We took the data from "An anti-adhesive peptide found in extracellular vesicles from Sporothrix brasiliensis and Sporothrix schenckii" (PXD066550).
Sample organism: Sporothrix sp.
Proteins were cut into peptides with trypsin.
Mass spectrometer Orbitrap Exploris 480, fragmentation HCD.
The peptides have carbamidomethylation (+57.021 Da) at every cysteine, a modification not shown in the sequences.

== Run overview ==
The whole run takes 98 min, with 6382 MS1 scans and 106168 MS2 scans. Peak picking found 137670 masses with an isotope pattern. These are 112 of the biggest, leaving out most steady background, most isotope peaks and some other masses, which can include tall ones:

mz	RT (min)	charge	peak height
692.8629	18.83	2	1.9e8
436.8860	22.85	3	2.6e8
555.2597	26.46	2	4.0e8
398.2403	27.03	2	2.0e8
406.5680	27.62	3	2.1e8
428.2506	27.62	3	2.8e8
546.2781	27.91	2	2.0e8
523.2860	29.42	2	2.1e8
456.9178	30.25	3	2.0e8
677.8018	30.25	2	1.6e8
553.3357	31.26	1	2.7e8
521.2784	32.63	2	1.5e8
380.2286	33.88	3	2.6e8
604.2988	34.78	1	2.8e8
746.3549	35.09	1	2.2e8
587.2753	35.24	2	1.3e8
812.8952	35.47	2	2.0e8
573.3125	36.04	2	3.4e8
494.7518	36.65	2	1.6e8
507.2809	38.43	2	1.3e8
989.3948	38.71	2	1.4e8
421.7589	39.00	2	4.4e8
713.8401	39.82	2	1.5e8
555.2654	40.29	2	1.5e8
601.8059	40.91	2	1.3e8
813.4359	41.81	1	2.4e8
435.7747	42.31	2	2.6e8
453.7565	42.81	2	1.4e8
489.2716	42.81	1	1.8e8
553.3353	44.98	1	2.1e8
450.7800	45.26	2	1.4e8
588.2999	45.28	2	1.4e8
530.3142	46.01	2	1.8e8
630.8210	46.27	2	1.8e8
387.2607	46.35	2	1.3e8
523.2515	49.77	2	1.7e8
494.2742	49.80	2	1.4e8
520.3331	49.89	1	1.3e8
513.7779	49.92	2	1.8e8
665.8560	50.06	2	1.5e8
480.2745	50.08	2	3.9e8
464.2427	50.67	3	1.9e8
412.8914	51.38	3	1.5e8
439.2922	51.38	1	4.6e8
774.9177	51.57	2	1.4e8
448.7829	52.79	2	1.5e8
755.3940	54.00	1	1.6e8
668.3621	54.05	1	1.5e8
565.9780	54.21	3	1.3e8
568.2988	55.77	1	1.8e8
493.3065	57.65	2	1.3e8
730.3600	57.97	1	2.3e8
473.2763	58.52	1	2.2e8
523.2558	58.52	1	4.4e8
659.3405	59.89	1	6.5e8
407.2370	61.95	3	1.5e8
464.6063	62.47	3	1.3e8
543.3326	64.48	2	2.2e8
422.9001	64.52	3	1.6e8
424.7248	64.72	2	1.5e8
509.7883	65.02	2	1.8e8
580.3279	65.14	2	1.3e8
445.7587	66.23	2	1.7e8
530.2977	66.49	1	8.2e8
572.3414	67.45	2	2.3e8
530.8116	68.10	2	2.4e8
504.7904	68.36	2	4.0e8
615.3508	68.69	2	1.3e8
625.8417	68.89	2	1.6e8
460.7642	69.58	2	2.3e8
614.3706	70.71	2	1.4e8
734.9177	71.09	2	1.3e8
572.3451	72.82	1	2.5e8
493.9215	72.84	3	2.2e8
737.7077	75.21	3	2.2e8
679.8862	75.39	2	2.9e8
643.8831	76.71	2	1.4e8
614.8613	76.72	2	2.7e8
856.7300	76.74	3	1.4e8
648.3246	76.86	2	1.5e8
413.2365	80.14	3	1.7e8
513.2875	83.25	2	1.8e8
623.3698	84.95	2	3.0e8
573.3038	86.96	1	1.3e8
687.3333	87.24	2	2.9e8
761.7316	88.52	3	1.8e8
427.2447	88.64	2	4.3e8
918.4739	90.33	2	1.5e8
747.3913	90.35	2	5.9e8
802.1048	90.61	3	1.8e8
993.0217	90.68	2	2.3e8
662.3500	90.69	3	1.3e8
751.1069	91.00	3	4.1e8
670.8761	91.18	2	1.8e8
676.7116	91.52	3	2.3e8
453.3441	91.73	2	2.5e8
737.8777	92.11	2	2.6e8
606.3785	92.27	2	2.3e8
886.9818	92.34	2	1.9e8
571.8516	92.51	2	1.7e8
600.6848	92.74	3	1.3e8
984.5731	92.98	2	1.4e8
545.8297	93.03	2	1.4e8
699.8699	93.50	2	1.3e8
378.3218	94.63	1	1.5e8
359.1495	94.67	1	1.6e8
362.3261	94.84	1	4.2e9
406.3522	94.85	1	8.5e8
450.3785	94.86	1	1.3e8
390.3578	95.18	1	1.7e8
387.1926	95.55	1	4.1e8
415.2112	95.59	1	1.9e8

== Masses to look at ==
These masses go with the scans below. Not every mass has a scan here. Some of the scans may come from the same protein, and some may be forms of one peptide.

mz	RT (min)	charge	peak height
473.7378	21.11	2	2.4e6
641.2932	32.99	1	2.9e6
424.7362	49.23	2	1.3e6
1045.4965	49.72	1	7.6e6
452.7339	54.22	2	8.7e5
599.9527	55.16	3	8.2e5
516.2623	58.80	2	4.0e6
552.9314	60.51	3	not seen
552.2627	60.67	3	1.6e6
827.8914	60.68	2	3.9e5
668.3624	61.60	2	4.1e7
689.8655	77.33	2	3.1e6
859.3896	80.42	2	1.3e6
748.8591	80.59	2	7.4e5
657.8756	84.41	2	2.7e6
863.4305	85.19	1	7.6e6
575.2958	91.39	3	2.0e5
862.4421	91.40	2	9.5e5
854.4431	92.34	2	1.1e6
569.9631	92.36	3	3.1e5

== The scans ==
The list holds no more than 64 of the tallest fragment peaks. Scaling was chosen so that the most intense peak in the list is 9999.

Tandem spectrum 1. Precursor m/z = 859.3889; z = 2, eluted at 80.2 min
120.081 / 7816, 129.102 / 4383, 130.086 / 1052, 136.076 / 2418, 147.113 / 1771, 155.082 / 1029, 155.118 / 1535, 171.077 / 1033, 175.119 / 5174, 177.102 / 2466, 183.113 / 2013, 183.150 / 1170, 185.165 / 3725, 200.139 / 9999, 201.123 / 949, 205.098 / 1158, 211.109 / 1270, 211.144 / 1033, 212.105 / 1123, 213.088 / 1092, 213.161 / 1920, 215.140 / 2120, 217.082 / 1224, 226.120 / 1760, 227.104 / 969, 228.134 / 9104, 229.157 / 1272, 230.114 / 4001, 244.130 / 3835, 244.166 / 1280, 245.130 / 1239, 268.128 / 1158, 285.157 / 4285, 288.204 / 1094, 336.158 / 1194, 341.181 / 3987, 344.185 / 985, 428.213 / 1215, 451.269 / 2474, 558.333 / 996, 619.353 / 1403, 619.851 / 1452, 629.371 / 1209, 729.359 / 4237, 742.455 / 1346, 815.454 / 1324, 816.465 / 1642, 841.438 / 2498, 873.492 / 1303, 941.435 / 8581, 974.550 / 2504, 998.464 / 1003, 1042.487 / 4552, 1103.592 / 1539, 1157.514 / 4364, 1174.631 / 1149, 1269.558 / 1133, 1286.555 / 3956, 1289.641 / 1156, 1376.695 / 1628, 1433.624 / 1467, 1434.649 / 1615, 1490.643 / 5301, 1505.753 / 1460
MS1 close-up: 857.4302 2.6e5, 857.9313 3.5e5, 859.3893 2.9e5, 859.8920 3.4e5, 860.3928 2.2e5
Best match: NLGFEDTPDYDYLR (99%)
Protein: non-specific serine/threonine protein kinase (YCK2, A0ABP0AS16, Sporothrix eucalyptigena)
Fragment ions: 120.081 (imm(F)), 136.076 (imm(Y)), 175.119 (y1), 177.102 (GF-28 internal), 200.139 (a2), 205.098 (GF internal), 211.109 (b2-17), 213.088 (PD internal), 217.082 (DT internal), 228.134 (b2), 268.128 (b3-17), 285.157 (b3), 288.204 (y2), 451.269 (y3), 729.359 (y5), 941.435 (y7), 1042.487 (y8), 1157.514 (y9), 1286.555 (y10), 1433.624 (y11), 1490.643 (y12)

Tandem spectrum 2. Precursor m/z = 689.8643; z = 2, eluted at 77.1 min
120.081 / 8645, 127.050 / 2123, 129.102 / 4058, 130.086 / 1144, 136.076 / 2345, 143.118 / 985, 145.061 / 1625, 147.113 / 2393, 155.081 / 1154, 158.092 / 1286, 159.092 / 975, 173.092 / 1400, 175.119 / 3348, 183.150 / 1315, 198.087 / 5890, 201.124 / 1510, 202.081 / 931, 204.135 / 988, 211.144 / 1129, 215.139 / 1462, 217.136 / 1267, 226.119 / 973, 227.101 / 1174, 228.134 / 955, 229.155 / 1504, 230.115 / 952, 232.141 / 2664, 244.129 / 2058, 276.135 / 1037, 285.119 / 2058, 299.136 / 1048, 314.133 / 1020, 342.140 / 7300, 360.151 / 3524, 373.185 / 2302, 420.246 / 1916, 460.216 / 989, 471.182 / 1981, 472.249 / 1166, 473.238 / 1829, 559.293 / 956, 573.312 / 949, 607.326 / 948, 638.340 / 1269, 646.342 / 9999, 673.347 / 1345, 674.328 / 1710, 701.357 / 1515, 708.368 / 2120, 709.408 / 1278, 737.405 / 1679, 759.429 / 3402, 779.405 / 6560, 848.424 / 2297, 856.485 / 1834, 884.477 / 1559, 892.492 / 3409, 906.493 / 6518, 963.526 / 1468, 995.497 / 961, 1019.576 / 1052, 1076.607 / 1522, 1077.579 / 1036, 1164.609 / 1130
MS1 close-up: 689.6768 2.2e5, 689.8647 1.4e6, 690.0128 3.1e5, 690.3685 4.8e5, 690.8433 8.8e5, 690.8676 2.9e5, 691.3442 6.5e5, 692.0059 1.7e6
Best match: [Carbamyl]-TASGIFLPESSVK (90%)
Protein: Nitrogen permease reactivator protein (NPR1_1, A0ABP0AVW4, Sporothrix eucalyptigena)
Fragment ions: 120.081 (imm(F)), 129.102 (y1-18), 130.086 (y1-17), 145.061 (b1), 147.113 (y1), 183.150 (LP-28 internal), 198.087 (b2-18), 211.144 (LP internal), 227.101 (PE internal), 229.155 (y2-17), 285.119 (b3-18), 314.133 (PES internal), 342.140 (b4-18), 360.151 (b4), 420.246 (y4), 473.238 (b5), 573.312 (y11-18^2), 646.342 (y6), 759.429 (y7), 906.493 (y8), 1019.576 (y9), 1076.607 (y10)

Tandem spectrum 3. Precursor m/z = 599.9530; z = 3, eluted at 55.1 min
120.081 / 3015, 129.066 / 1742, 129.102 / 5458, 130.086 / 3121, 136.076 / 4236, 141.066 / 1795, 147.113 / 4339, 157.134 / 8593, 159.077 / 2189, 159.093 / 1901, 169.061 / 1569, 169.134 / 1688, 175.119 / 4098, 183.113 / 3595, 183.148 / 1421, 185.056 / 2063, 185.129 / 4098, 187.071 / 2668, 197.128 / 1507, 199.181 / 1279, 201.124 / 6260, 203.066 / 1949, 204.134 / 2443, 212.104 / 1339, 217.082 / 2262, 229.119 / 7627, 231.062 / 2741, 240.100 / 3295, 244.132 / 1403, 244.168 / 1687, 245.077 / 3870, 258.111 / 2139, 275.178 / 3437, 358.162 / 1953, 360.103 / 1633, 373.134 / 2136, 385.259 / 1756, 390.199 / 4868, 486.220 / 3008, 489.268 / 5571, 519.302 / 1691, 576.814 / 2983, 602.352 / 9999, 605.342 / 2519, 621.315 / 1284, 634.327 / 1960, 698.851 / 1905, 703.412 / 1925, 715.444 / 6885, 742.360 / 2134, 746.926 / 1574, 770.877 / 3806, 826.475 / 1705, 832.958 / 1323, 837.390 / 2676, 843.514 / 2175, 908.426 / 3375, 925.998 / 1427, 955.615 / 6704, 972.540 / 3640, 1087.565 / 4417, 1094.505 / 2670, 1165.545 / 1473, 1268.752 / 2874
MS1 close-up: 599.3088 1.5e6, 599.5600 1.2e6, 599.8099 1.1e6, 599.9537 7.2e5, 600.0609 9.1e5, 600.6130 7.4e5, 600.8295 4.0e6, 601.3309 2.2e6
Best match: EGAGSEDDRYLGYPIR (99%)
Protein: Regulatory particle non-ATPase (RPN12, A0ABP0DJH1, Sporothrix epigloea)
Fragment ions: 136.076 (imm(Y)), 159.077 (a2), 169.061 (b2-18), 175.119 (y1), 187.071 (b2), 240.100 (b3-18), 258.111 (b3), 385.259 (y3), 519.302 (y8^2), 576.814 (y9^2), 605.342 (y5), 634.327 (y10^2), 698.851 (y11^2), 742.360 (y12^2), 770.877 (y13^2)

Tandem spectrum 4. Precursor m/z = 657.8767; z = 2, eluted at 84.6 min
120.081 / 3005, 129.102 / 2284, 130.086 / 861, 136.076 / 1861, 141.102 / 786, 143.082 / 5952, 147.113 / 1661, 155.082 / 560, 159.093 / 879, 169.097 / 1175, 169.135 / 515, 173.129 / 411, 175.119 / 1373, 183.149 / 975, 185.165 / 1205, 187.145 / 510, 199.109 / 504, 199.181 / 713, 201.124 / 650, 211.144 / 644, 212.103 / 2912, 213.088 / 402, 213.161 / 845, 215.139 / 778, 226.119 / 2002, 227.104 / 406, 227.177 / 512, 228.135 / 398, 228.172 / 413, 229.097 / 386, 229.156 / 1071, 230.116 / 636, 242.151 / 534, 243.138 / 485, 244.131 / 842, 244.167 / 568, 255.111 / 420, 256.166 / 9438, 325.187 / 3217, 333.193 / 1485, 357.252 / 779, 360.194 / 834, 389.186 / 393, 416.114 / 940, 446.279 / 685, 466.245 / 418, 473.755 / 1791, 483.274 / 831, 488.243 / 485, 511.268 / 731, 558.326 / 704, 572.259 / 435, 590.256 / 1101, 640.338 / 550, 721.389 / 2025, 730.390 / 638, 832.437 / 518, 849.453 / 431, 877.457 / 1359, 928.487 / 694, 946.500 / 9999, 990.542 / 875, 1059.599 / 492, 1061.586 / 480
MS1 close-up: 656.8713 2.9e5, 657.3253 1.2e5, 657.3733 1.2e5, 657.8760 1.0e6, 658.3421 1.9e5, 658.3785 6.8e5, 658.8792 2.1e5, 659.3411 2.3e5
Best match: [Carbamyl]-VLIPQYGGSPIK (85%)
Protein: Nitrogen permease reactivator protein (NPR1_1, A0ABP0AVW4, Sporothrix eucalyptigena)
Fragment ions: 129.102 (y1-18), 130.086 (y1-17), 136.076 (imm(Y)), 143.082 (b1), 147.113 (y1), 183.149 (IP-28 internal), 199.181 (LI-28 internal), 211.144 (IP internal), 226.119 (PQ internal), 227.177 (LI internal), 228.172 (a2), 256.166 (b2), 357.252 (y3), 389.186 (PQY internal), 473.755 (y9^2), 558.326 (y6), 590.256 (PQYGGS internal), 721.389 (y7), 849.453 (y8), 928.487 (y9-18), 946.500 (y9)

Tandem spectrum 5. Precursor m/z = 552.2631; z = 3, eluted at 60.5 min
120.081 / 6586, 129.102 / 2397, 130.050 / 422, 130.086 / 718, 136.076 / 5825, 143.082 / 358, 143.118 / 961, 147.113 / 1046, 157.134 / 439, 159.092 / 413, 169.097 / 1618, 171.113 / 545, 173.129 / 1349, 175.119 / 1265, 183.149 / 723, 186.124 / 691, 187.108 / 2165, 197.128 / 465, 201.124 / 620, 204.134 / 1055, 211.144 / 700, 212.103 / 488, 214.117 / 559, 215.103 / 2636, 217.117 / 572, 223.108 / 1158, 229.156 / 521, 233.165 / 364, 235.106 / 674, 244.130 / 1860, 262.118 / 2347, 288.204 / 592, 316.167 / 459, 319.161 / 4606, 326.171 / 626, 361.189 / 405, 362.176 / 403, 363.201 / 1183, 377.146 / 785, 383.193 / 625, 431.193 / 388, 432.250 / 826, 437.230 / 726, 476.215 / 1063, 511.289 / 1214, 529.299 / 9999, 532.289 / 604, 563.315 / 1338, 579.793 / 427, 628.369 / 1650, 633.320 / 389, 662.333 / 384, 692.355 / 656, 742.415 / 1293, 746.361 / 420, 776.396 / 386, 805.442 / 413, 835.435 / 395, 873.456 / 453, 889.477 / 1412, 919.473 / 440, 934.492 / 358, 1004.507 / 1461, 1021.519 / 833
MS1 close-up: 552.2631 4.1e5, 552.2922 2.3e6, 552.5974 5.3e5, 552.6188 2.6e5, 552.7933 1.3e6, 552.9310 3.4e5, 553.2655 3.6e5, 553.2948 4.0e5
Best match: YGEFHSELESISTR (99%)
Protein: Regulatory particle non-ATPase (RPN12, A0ABP0DJH1, Sporothrix epigloea)
Fragment ions: 120.081 (imm(F)), 136.076 (imm(Y)), 175.119 (y1), 363.201 (y3), 563.315 (y5), 579.793 (y10^2), 692.355 (y6), 746.361 (y13^2), 805.442 (y7), 934.492 (y8), 1004.507 (y9-17), 1021.519 (y9)

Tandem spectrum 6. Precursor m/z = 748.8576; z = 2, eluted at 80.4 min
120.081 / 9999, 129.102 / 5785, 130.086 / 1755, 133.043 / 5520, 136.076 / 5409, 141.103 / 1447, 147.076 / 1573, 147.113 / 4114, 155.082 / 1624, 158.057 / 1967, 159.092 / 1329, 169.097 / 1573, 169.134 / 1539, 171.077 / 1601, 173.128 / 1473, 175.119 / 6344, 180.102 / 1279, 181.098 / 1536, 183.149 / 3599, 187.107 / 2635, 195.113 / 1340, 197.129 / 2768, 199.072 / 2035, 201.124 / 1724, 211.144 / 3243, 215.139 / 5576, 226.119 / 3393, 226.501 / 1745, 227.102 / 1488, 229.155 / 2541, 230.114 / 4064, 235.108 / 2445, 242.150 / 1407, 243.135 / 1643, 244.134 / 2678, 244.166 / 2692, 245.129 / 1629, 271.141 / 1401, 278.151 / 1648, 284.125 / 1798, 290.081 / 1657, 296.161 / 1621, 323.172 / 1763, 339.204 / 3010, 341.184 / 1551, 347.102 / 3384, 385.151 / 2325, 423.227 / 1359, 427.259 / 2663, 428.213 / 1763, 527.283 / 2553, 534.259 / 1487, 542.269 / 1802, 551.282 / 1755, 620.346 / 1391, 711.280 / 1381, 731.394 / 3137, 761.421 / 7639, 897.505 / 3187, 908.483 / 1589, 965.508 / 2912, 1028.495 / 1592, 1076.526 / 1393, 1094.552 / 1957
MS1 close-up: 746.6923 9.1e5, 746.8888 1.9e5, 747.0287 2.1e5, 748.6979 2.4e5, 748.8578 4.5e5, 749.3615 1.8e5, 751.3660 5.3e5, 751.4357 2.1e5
Best match: ELCEGFPIQFEK (99%)
Protein: non-specific serine/threonine protein kinase (YCK2, A0ABP0AS16, Sporothrix eucalyptigena)
Fragment ions: 120.081 (imm(F)), 129.102 (y1-18), 130.086 (y1-17), 133.043 (imm(C(cam))), 147.113 (y1), 215.139 (a2), 243.135 (b2), 339.204 (PIQ internal), 347.102 (CEG internal), 385.151 (b3-18), 423.227 (y3), 534.259 (y4-17), 551.282 (y4), 761.421 (y6), 908.483 (y7), 965.508 (y8), 1094.552 (y9)

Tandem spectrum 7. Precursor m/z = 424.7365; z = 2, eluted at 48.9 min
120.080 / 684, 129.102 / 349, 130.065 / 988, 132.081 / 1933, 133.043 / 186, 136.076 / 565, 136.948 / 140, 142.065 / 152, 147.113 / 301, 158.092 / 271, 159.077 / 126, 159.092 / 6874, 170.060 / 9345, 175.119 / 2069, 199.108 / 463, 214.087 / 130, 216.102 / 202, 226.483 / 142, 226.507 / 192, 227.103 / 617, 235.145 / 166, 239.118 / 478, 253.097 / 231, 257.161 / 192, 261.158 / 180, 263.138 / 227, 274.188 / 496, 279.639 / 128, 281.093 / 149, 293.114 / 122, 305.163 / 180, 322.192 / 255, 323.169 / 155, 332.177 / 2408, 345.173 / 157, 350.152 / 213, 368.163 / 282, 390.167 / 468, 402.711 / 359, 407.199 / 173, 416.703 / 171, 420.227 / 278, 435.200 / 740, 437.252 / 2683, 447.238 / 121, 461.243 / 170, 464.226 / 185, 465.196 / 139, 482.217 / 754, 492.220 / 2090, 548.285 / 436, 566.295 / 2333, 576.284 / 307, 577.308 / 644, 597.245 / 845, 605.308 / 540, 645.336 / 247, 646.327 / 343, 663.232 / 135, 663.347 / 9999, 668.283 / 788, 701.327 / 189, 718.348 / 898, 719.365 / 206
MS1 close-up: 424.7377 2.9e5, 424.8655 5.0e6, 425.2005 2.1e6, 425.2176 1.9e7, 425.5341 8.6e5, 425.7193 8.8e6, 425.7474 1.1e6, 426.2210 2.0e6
Best match: not identified
A peptide near this m/z would explain some peaks: RYDGIADCFR, charge 3, m/z 424.87; its peaks: 175.119 (y1), 435.200 (b3), 482.217 (y3), 492.220 (b4), 597.245 (y4), 605.308 (b5), 668.283 (y5)

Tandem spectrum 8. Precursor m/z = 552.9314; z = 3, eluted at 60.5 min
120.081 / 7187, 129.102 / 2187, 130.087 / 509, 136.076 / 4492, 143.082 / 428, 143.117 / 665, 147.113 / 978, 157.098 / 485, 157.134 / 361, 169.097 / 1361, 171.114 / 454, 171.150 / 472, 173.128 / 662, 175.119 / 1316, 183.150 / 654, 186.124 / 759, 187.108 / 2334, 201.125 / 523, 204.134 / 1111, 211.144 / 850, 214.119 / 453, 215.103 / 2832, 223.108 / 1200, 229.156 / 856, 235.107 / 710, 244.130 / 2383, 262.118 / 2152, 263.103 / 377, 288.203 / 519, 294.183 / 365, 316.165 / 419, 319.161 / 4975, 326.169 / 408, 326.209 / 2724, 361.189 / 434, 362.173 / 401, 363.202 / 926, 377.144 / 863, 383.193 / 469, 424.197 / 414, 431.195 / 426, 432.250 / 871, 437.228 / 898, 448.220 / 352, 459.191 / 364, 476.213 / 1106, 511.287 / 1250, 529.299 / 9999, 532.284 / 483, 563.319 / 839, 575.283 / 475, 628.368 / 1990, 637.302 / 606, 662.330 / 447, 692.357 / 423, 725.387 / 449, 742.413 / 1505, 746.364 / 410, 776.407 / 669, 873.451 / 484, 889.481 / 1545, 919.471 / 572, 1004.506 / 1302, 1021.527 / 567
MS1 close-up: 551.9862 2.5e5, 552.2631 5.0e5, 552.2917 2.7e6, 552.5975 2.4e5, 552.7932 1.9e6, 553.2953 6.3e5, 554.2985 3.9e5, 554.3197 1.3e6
Best match: YGEFHSELESISTR picked at isotope +2 (70%)
Protein: Regulatory particle non-ATPase (RPN12, A0ABP0DJH1, Sporothrix epigloea), if the peptide is right
Fragment ions: 120.081 (imm(F)), 136.076 (imm(Y)), 175.119 (y1), 363.202 (y3), 563.319 (y5), 692.357 (y6), 746.364 (y13^2), 1004.506 (y9-17), 1021.527 (y9)

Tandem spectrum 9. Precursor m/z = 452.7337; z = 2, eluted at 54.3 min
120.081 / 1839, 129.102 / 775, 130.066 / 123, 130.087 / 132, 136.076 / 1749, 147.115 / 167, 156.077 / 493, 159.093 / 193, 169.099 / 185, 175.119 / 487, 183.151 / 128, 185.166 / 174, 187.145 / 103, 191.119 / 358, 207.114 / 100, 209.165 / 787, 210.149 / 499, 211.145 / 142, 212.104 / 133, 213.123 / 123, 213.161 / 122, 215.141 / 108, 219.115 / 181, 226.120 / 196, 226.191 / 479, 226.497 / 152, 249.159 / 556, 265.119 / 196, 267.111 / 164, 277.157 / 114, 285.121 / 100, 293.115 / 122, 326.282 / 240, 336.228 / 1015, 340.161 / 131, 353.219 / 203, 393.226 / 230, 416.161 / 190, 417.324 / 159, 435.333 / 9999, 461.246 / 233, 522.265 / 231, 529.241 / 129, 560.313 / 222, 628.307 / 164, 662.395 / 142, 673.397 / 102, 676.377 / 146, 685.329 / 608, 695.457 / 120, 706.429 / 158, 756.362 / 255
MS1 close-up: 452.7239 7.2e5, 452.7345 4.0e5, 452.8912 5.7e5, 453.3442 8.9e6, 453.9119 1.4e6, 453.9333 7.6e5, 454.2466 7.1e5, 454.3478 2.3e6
Best match: YIVIMEH (85%)
Protein: Copper transport protein (SEUCBS140593_007456, A0ABP0CDQ0, Sporothrix eucalyptigena)
Fragment ions: 136.076 (imm(Y)), 156.077 (y1), 249.159 (a2), 267.111 (y2-18), 277.157 (b2), 285.121 (y2), 416.161 (y3), 529.241 (y4), 628.307 (y5)

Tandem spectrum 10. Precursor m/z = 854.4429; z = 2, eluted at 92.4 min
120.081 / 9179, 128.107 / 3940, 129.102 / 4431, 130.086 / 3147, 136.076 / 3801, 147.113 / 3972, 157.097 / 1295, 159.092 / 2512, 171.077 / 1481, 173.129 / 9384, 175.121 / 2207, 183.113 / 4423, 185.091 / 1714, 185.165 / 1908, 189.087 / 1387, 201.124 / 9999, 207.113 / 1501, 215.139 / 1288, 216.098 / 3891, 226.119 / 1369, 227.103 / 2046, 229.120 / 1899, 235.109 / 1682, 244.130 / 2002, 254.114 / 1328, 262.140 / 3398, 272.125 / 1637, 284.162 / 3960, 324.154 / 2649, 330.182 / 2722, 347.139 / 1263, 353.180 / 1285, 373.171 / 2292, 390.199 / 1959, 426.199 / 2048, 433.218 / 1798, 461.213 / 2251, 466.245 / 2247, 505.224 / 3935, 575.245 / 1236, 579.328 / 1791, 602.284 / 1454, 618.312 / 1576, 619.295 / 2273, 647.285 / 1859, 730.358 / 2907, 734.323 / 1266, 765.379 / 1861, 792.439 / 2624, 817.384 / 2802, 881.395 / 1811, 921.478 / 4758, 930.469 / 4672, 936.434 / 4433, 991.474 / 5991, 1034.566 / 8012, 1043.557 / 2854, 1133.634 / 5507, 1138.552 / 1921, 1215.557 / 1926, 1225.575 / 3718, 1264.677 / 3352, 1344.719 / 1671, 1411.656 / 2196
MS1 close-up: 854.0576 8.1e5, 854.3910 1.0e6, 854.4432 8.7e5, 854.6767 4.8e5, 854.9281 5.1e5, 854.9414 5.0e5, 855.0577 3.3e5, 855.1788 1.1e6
Best match: EVSQMVIENVLGYAR (99%)
Protein: Regulatory particle non-ATPase (RPN12, A0ABP0DJH1, Sporothrix epigloea)
Fragment ions: 136.076 (imm(Y)), 175.121 (y1), 201.124 (a2), 229.120 (b2), 347.139 (SQM internal), 426.199 (b4-18), 466.245 (y4), 575.245 (b5), 579.328 (y5), 792.439 (y7), 921.478 (y8), 1034.566 (y9), 1133.634 (y10), 1264.677 (y11)

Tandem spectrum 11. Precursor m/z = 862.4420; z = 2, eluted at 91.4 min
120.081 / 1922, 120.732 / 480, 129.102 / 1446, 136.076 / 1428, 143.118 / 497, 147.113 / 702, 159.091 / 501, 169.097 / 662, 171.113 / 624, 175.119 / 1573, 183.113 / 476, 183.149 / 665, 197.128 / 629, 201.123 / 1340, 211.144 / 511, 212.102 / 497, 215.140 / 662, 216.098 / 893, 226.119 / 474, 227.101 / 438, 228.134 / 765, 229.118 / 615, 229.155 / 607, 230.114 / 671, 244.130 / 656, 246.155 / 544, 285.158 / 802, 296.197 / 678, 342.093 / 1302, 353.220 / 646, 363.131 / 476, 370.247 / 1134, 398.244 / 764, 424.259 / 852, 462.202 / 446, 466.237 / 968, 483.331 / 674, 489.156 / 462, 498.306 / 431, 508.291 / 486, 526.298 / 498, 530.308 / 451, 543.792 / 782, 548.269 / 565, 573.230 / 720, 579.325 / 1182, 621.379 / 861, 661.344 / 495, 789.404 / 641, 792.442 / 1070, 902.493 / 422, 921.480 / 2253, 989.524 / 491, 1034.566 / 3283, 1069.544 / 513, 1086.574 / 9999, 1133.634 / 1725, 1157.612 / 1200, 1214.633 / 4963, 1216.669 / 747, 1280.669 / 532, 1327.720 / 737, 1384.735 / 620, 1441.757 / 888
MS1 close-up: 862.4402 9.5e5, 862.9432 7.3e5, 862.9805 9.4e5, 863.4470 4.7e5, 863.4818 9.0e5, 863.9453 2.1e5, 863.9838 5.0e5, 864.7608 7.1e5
Against scan 10, the neutral mass is about 16.00 Da heavier. Shared peaks include scan 10's b2, y1, y4, y5, y7, y8, y9 and y10. Moved by the same mass: scan 10's y11 to 1280.669.
Best match: EVSQM[Oxidation]VIENVLGYAR (99%)
Protein: Regulatory particle non-ATPase (RPN12, A0ABP0DJH1, Sporothrix epigloea)
Fragment ions: 136.076 (imm(Y)), 175.119 (y1), 201.123 (a2), 229.118 (b2), 246.155 (y2), 363.131 (SQM[Oxidation] internal), 462.202 (VSQM[Oxidation] internal), 466.237 (y4), 573.230 (b5-18), 579.325 (y5), 789.404 (y14-17^2), 792.442 (y7), 921.480 (y8), 1034.566 (y9), 1133.634 (y10), 1216.669 (y11-64), 1280.669 (y11)
Likely co-fragmented peptide: LGLGGLGAPSLQMLNAGR, charge 2, m/z 862.98; its peaks: 171.113 (b2), 530.308 (y5), 661.344 (y6), 902.493 (y8), 989.524 (y9), 1086.574 (y10), 1157.612 (y11), 1214.633 (y12), 1327.720 (y13), 1384.735 (y14), 1441.757 (y15)

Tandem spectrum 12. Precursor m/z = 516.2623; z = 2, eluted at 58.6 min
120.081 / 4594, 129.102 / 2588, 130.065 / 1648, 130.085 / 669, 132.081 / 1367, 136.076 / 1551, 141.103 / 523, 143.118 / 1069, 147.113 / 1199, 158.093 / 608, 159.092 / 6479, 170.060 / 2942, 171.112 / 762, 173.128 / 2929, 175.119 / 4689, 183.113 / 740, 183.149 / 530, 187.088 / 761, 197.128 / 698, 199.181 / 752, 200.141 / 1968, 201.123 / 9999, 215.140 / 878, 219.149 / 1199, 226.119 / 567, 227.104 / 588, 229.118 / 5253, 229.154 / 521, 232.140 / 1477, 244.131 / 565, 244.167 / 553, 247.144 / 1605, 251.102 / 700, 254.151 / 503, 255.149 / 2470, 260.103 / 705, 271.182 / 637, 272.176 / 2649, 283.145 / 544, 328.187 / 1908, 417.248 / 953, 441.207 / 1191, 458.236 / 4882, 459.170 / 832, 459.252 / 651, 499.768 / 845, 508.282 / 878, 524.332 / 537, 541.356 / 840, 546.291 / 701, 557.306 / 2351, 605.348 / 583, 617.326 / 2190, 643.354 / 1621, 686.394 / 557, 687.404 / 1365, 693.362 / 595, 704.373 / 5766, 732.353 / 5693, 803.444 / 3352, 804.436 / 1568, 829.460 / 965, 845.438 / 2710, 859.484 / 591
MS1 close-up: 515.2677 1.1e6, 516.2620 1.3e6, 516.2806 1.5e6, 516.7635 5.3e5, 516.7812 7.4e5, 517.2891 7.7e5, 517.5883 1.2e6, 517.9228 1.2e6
Best match: WLDAELER (99%)
Protein: Copper transport protein (SEUCBS140593_007456, A0ABP0CDQ0, Sporothrix eucalyptigena)
Fragment ions: 158.093 (y1-17), 159.092 (imm(W)), 175.119 (y1), 272.176 (a2), 417.248 (y3), 546.291 (y4), 617.326 (y5), 732.353 (y6), 845.438 (y7)

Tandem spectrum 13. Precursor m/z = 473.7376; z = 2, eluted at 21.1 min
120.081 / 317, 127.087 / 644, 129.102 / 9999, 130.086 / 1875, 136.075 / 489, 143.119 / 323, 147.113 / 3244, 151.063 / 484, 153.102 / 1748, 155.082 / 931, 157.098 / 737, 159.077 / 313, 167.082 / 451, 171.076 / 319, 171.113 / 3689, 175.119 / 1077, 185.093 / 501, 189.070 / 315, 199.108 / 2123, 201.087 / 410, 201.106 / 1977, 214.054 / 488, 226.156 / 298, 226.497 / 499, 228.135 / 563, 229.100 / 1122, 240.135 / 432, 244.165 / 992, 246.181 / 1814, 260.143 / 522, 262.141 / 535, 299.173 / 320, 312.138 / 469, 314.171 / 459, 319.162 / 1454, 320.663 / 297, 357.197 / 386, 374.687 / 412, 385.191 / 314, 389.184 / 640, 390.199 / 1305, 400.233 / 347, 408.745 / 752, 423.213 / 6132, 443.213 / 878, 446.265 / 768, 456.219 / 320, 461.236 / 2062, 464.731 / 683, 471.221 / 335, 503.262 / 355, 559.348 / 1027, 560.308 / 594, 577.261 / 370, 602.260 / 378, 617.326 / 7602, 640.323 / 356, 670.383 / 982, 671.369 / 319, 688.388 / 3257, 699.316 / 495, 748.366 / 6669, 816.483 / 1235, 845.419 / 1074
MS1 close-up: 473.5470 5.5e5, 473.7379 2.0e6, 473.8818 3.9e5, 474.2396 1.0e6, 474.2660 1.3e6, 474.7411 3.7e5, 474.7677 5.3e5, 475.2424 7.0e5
Best match: TPMGVAAGDK (99%)
Protein: Nitrogen permease reactivator protein (NPR1_1, A0ABP0AVW4, Sporothrix eucalyptigena)
Fragment ions: 129.102 (y1-18), 130.086 (y1-17), 147.113 (y1), 157.098 (GV internal), 171.113 (a2), 189.070 (MG internal), 199.108 (b2), 201.106 (PM-28 internal), 228.135 (GVA internal), 229.100 (PM internal), 262.141 (y2), 299.173 (GVAA internal), 312.138 (b3-18), 319.162 (y3), 374.687 (y8^2), 385.191 (PMGV internal), 390.199 (y4), 423.213 (y9^2), 461.236 (y5), 464.731 (prec-18^2), 560.308 (y6), 617.326 (y7), 748.366 (y8), 845.419 (y9)

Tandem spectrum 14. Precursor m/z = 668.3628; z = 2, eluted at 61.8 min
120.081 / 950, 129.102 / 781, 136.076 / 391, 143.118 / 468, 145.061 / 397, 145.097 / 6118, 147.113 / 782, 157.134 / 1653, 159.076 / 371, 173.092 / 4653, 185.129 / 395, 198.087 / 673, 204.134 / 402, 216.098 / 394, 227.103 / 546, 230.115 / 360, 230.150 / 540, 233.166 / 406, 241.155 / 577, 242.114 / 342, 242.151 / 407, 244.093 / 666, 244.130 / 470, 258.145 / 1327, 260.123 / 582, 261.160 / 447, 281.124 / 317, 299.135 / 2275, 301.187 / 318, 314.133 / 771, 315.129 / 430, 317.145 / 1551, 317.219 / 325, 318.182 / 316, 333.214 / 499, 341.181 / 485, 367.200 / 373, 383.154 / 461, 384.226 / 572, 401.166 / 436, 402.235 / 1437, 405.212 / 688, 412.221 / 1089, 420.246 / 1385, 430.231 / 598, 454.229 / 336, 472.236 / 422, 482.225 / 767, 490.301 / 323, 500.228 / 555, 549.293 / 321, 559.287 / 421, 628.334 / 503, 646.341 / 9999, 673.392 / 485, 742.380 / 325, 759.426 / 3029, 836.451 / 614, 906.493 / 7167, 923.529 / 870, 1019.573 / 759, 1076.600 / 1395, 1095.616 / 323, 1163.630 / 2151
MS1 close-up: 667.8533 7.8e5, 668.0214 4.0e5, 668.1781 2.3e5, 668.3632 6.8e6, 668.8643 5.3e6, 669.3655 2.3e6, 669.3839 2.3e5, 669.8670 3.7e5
Relative to scan 2, this peptide measures about 43.00 Da lighter. Shared peaks include scan 2's y1, y4, y6, y7, y8, y9 and y10. Shifted by that mass: that scan's b4 to 317.145, b5 to 430.231.
Best match: TASGIFLPESSVK (99%)
Protein: Nitrogen permease reactivator protein (NPR1_1, A0ABP0AVW4, Sporothrix eucalyptigena)
Fragment ions: 120.081 (imm(F)), 129.102 (y1-18), 145.061 (SG internal), 145.097 (a2), 147.113 (y1), 159.076 (AS internal), 173.092 (b2), 198.087 (ASG-18 internal), 216.098 (ASG internal), 227.103 (PE internal), 233.166 (IF-28 internal), 242.114 (b3-18), 258.145 (SGI internal), 260.123 (b3), 261.160 (IF internal), 299.135 (b4-18), 314.133 (PES internal), 317.145 (b4), 318.182 (GIF internal), 333.214 (y3), 401.166 (PESS internal), 402.235 (y4-18), 405.212 (SGIF internal), 412.221 (b5-18), 420.246 (y4), 430.231 (b5), 549.293 (y5), 559.287 (b6-18), 628.334 (y6-18), 646.341 (y6), 759.426 (y7), 906.493 (y8), 1019.573 (y9), 1076.600 (y10), 1163.630 (y11)

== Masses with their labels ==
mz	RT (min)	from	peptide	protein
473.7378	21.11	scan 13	TPMGVAAGDK	Nitrogen permease reactivator protein (A0ABP0AVW4)
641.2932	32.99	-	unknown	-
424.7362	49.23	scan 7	unknown	-
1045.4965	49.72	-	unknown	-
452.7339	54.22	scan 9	YIVIMEH	Copper transport protein (A0ABP0CDQ0)
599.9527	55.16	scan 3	EGAGSEDDRYLGYPIR	RPN12
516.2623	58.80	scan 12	WLDAELER	Copper transport protein (A0ABP0CDQ0)
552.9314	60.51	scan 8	YGEFHSELESISTR picked at isotope +2 (uncertain)	RPN12, if the peptide is right
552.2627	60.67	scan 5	YGEFHSELESISTR	RPN12
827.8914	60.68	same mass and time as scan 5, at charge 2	YGEFHSELESISTR	RPN12
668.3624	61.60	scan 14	TASGIFLPESSVK	Nitrogen permease reactivator protein (A0ABP0AVW4)
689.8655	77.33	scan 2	[Carbamyl]-TASGIFLPESSVK	Nitrogen permease reactivator protein (A0ABP0AVW4)
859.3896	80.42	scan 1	NLGFEDTPDYDYLR	YCK2
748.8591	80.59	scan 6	ELCEGFPIQFEK	YCK2
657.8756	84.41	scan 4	[Carbamyl]-VLIPQYGGSPIK	Nitrogen permease reactivator protein (A0ABP0AVW4)
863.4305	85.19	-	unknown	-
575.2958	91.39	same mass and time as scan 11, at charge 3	EVSQM[Oxidation]VIENVLGYAR	RPN12
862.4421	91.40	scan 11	EVSQM[Oxidation]VIENVLGYAR	RPN12
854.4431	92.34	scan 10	EVSQMVIENVLGYAR	RPN12
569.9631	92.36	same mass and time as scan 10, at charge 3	EVSQMVIENVLGYAR	RPN12

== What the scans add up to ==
- Scans 1 and 6: 2 peptides of non-specific serine/threonine protein kinase (YCK2, A0ABP0AS16, Sporothrix eucalyptigena). These scans cover residues 245-256 and 263-276 of its 447 residues.
- Scans 2, 4, 13 and 14: 3 peptides of Nitrogen permease reactivator protein (NPR1_1, A0ABP0AVW4, Sporothrix eucalyptigena). These scans cover residues 28-40 and 62-83 of its 103 residues.
- Scans 3, 5, 10 and 11: 3 peptides of Regulatory particle non-ATPase (RPN12, A0ABP0DJH1, Sporothrix epigloea). These scans cover residues 121-150 and 271-285 of its 291 residues. Scan 8 may belong here too.
- Scans 9 and 12: 2 peptides of Copper transport protein (SEUCBS140593_007456, A0ABP0CDQ0, Sporothrix eucalyptigena). These scans cover residues 70-77 and 176-182 of its 182 residues.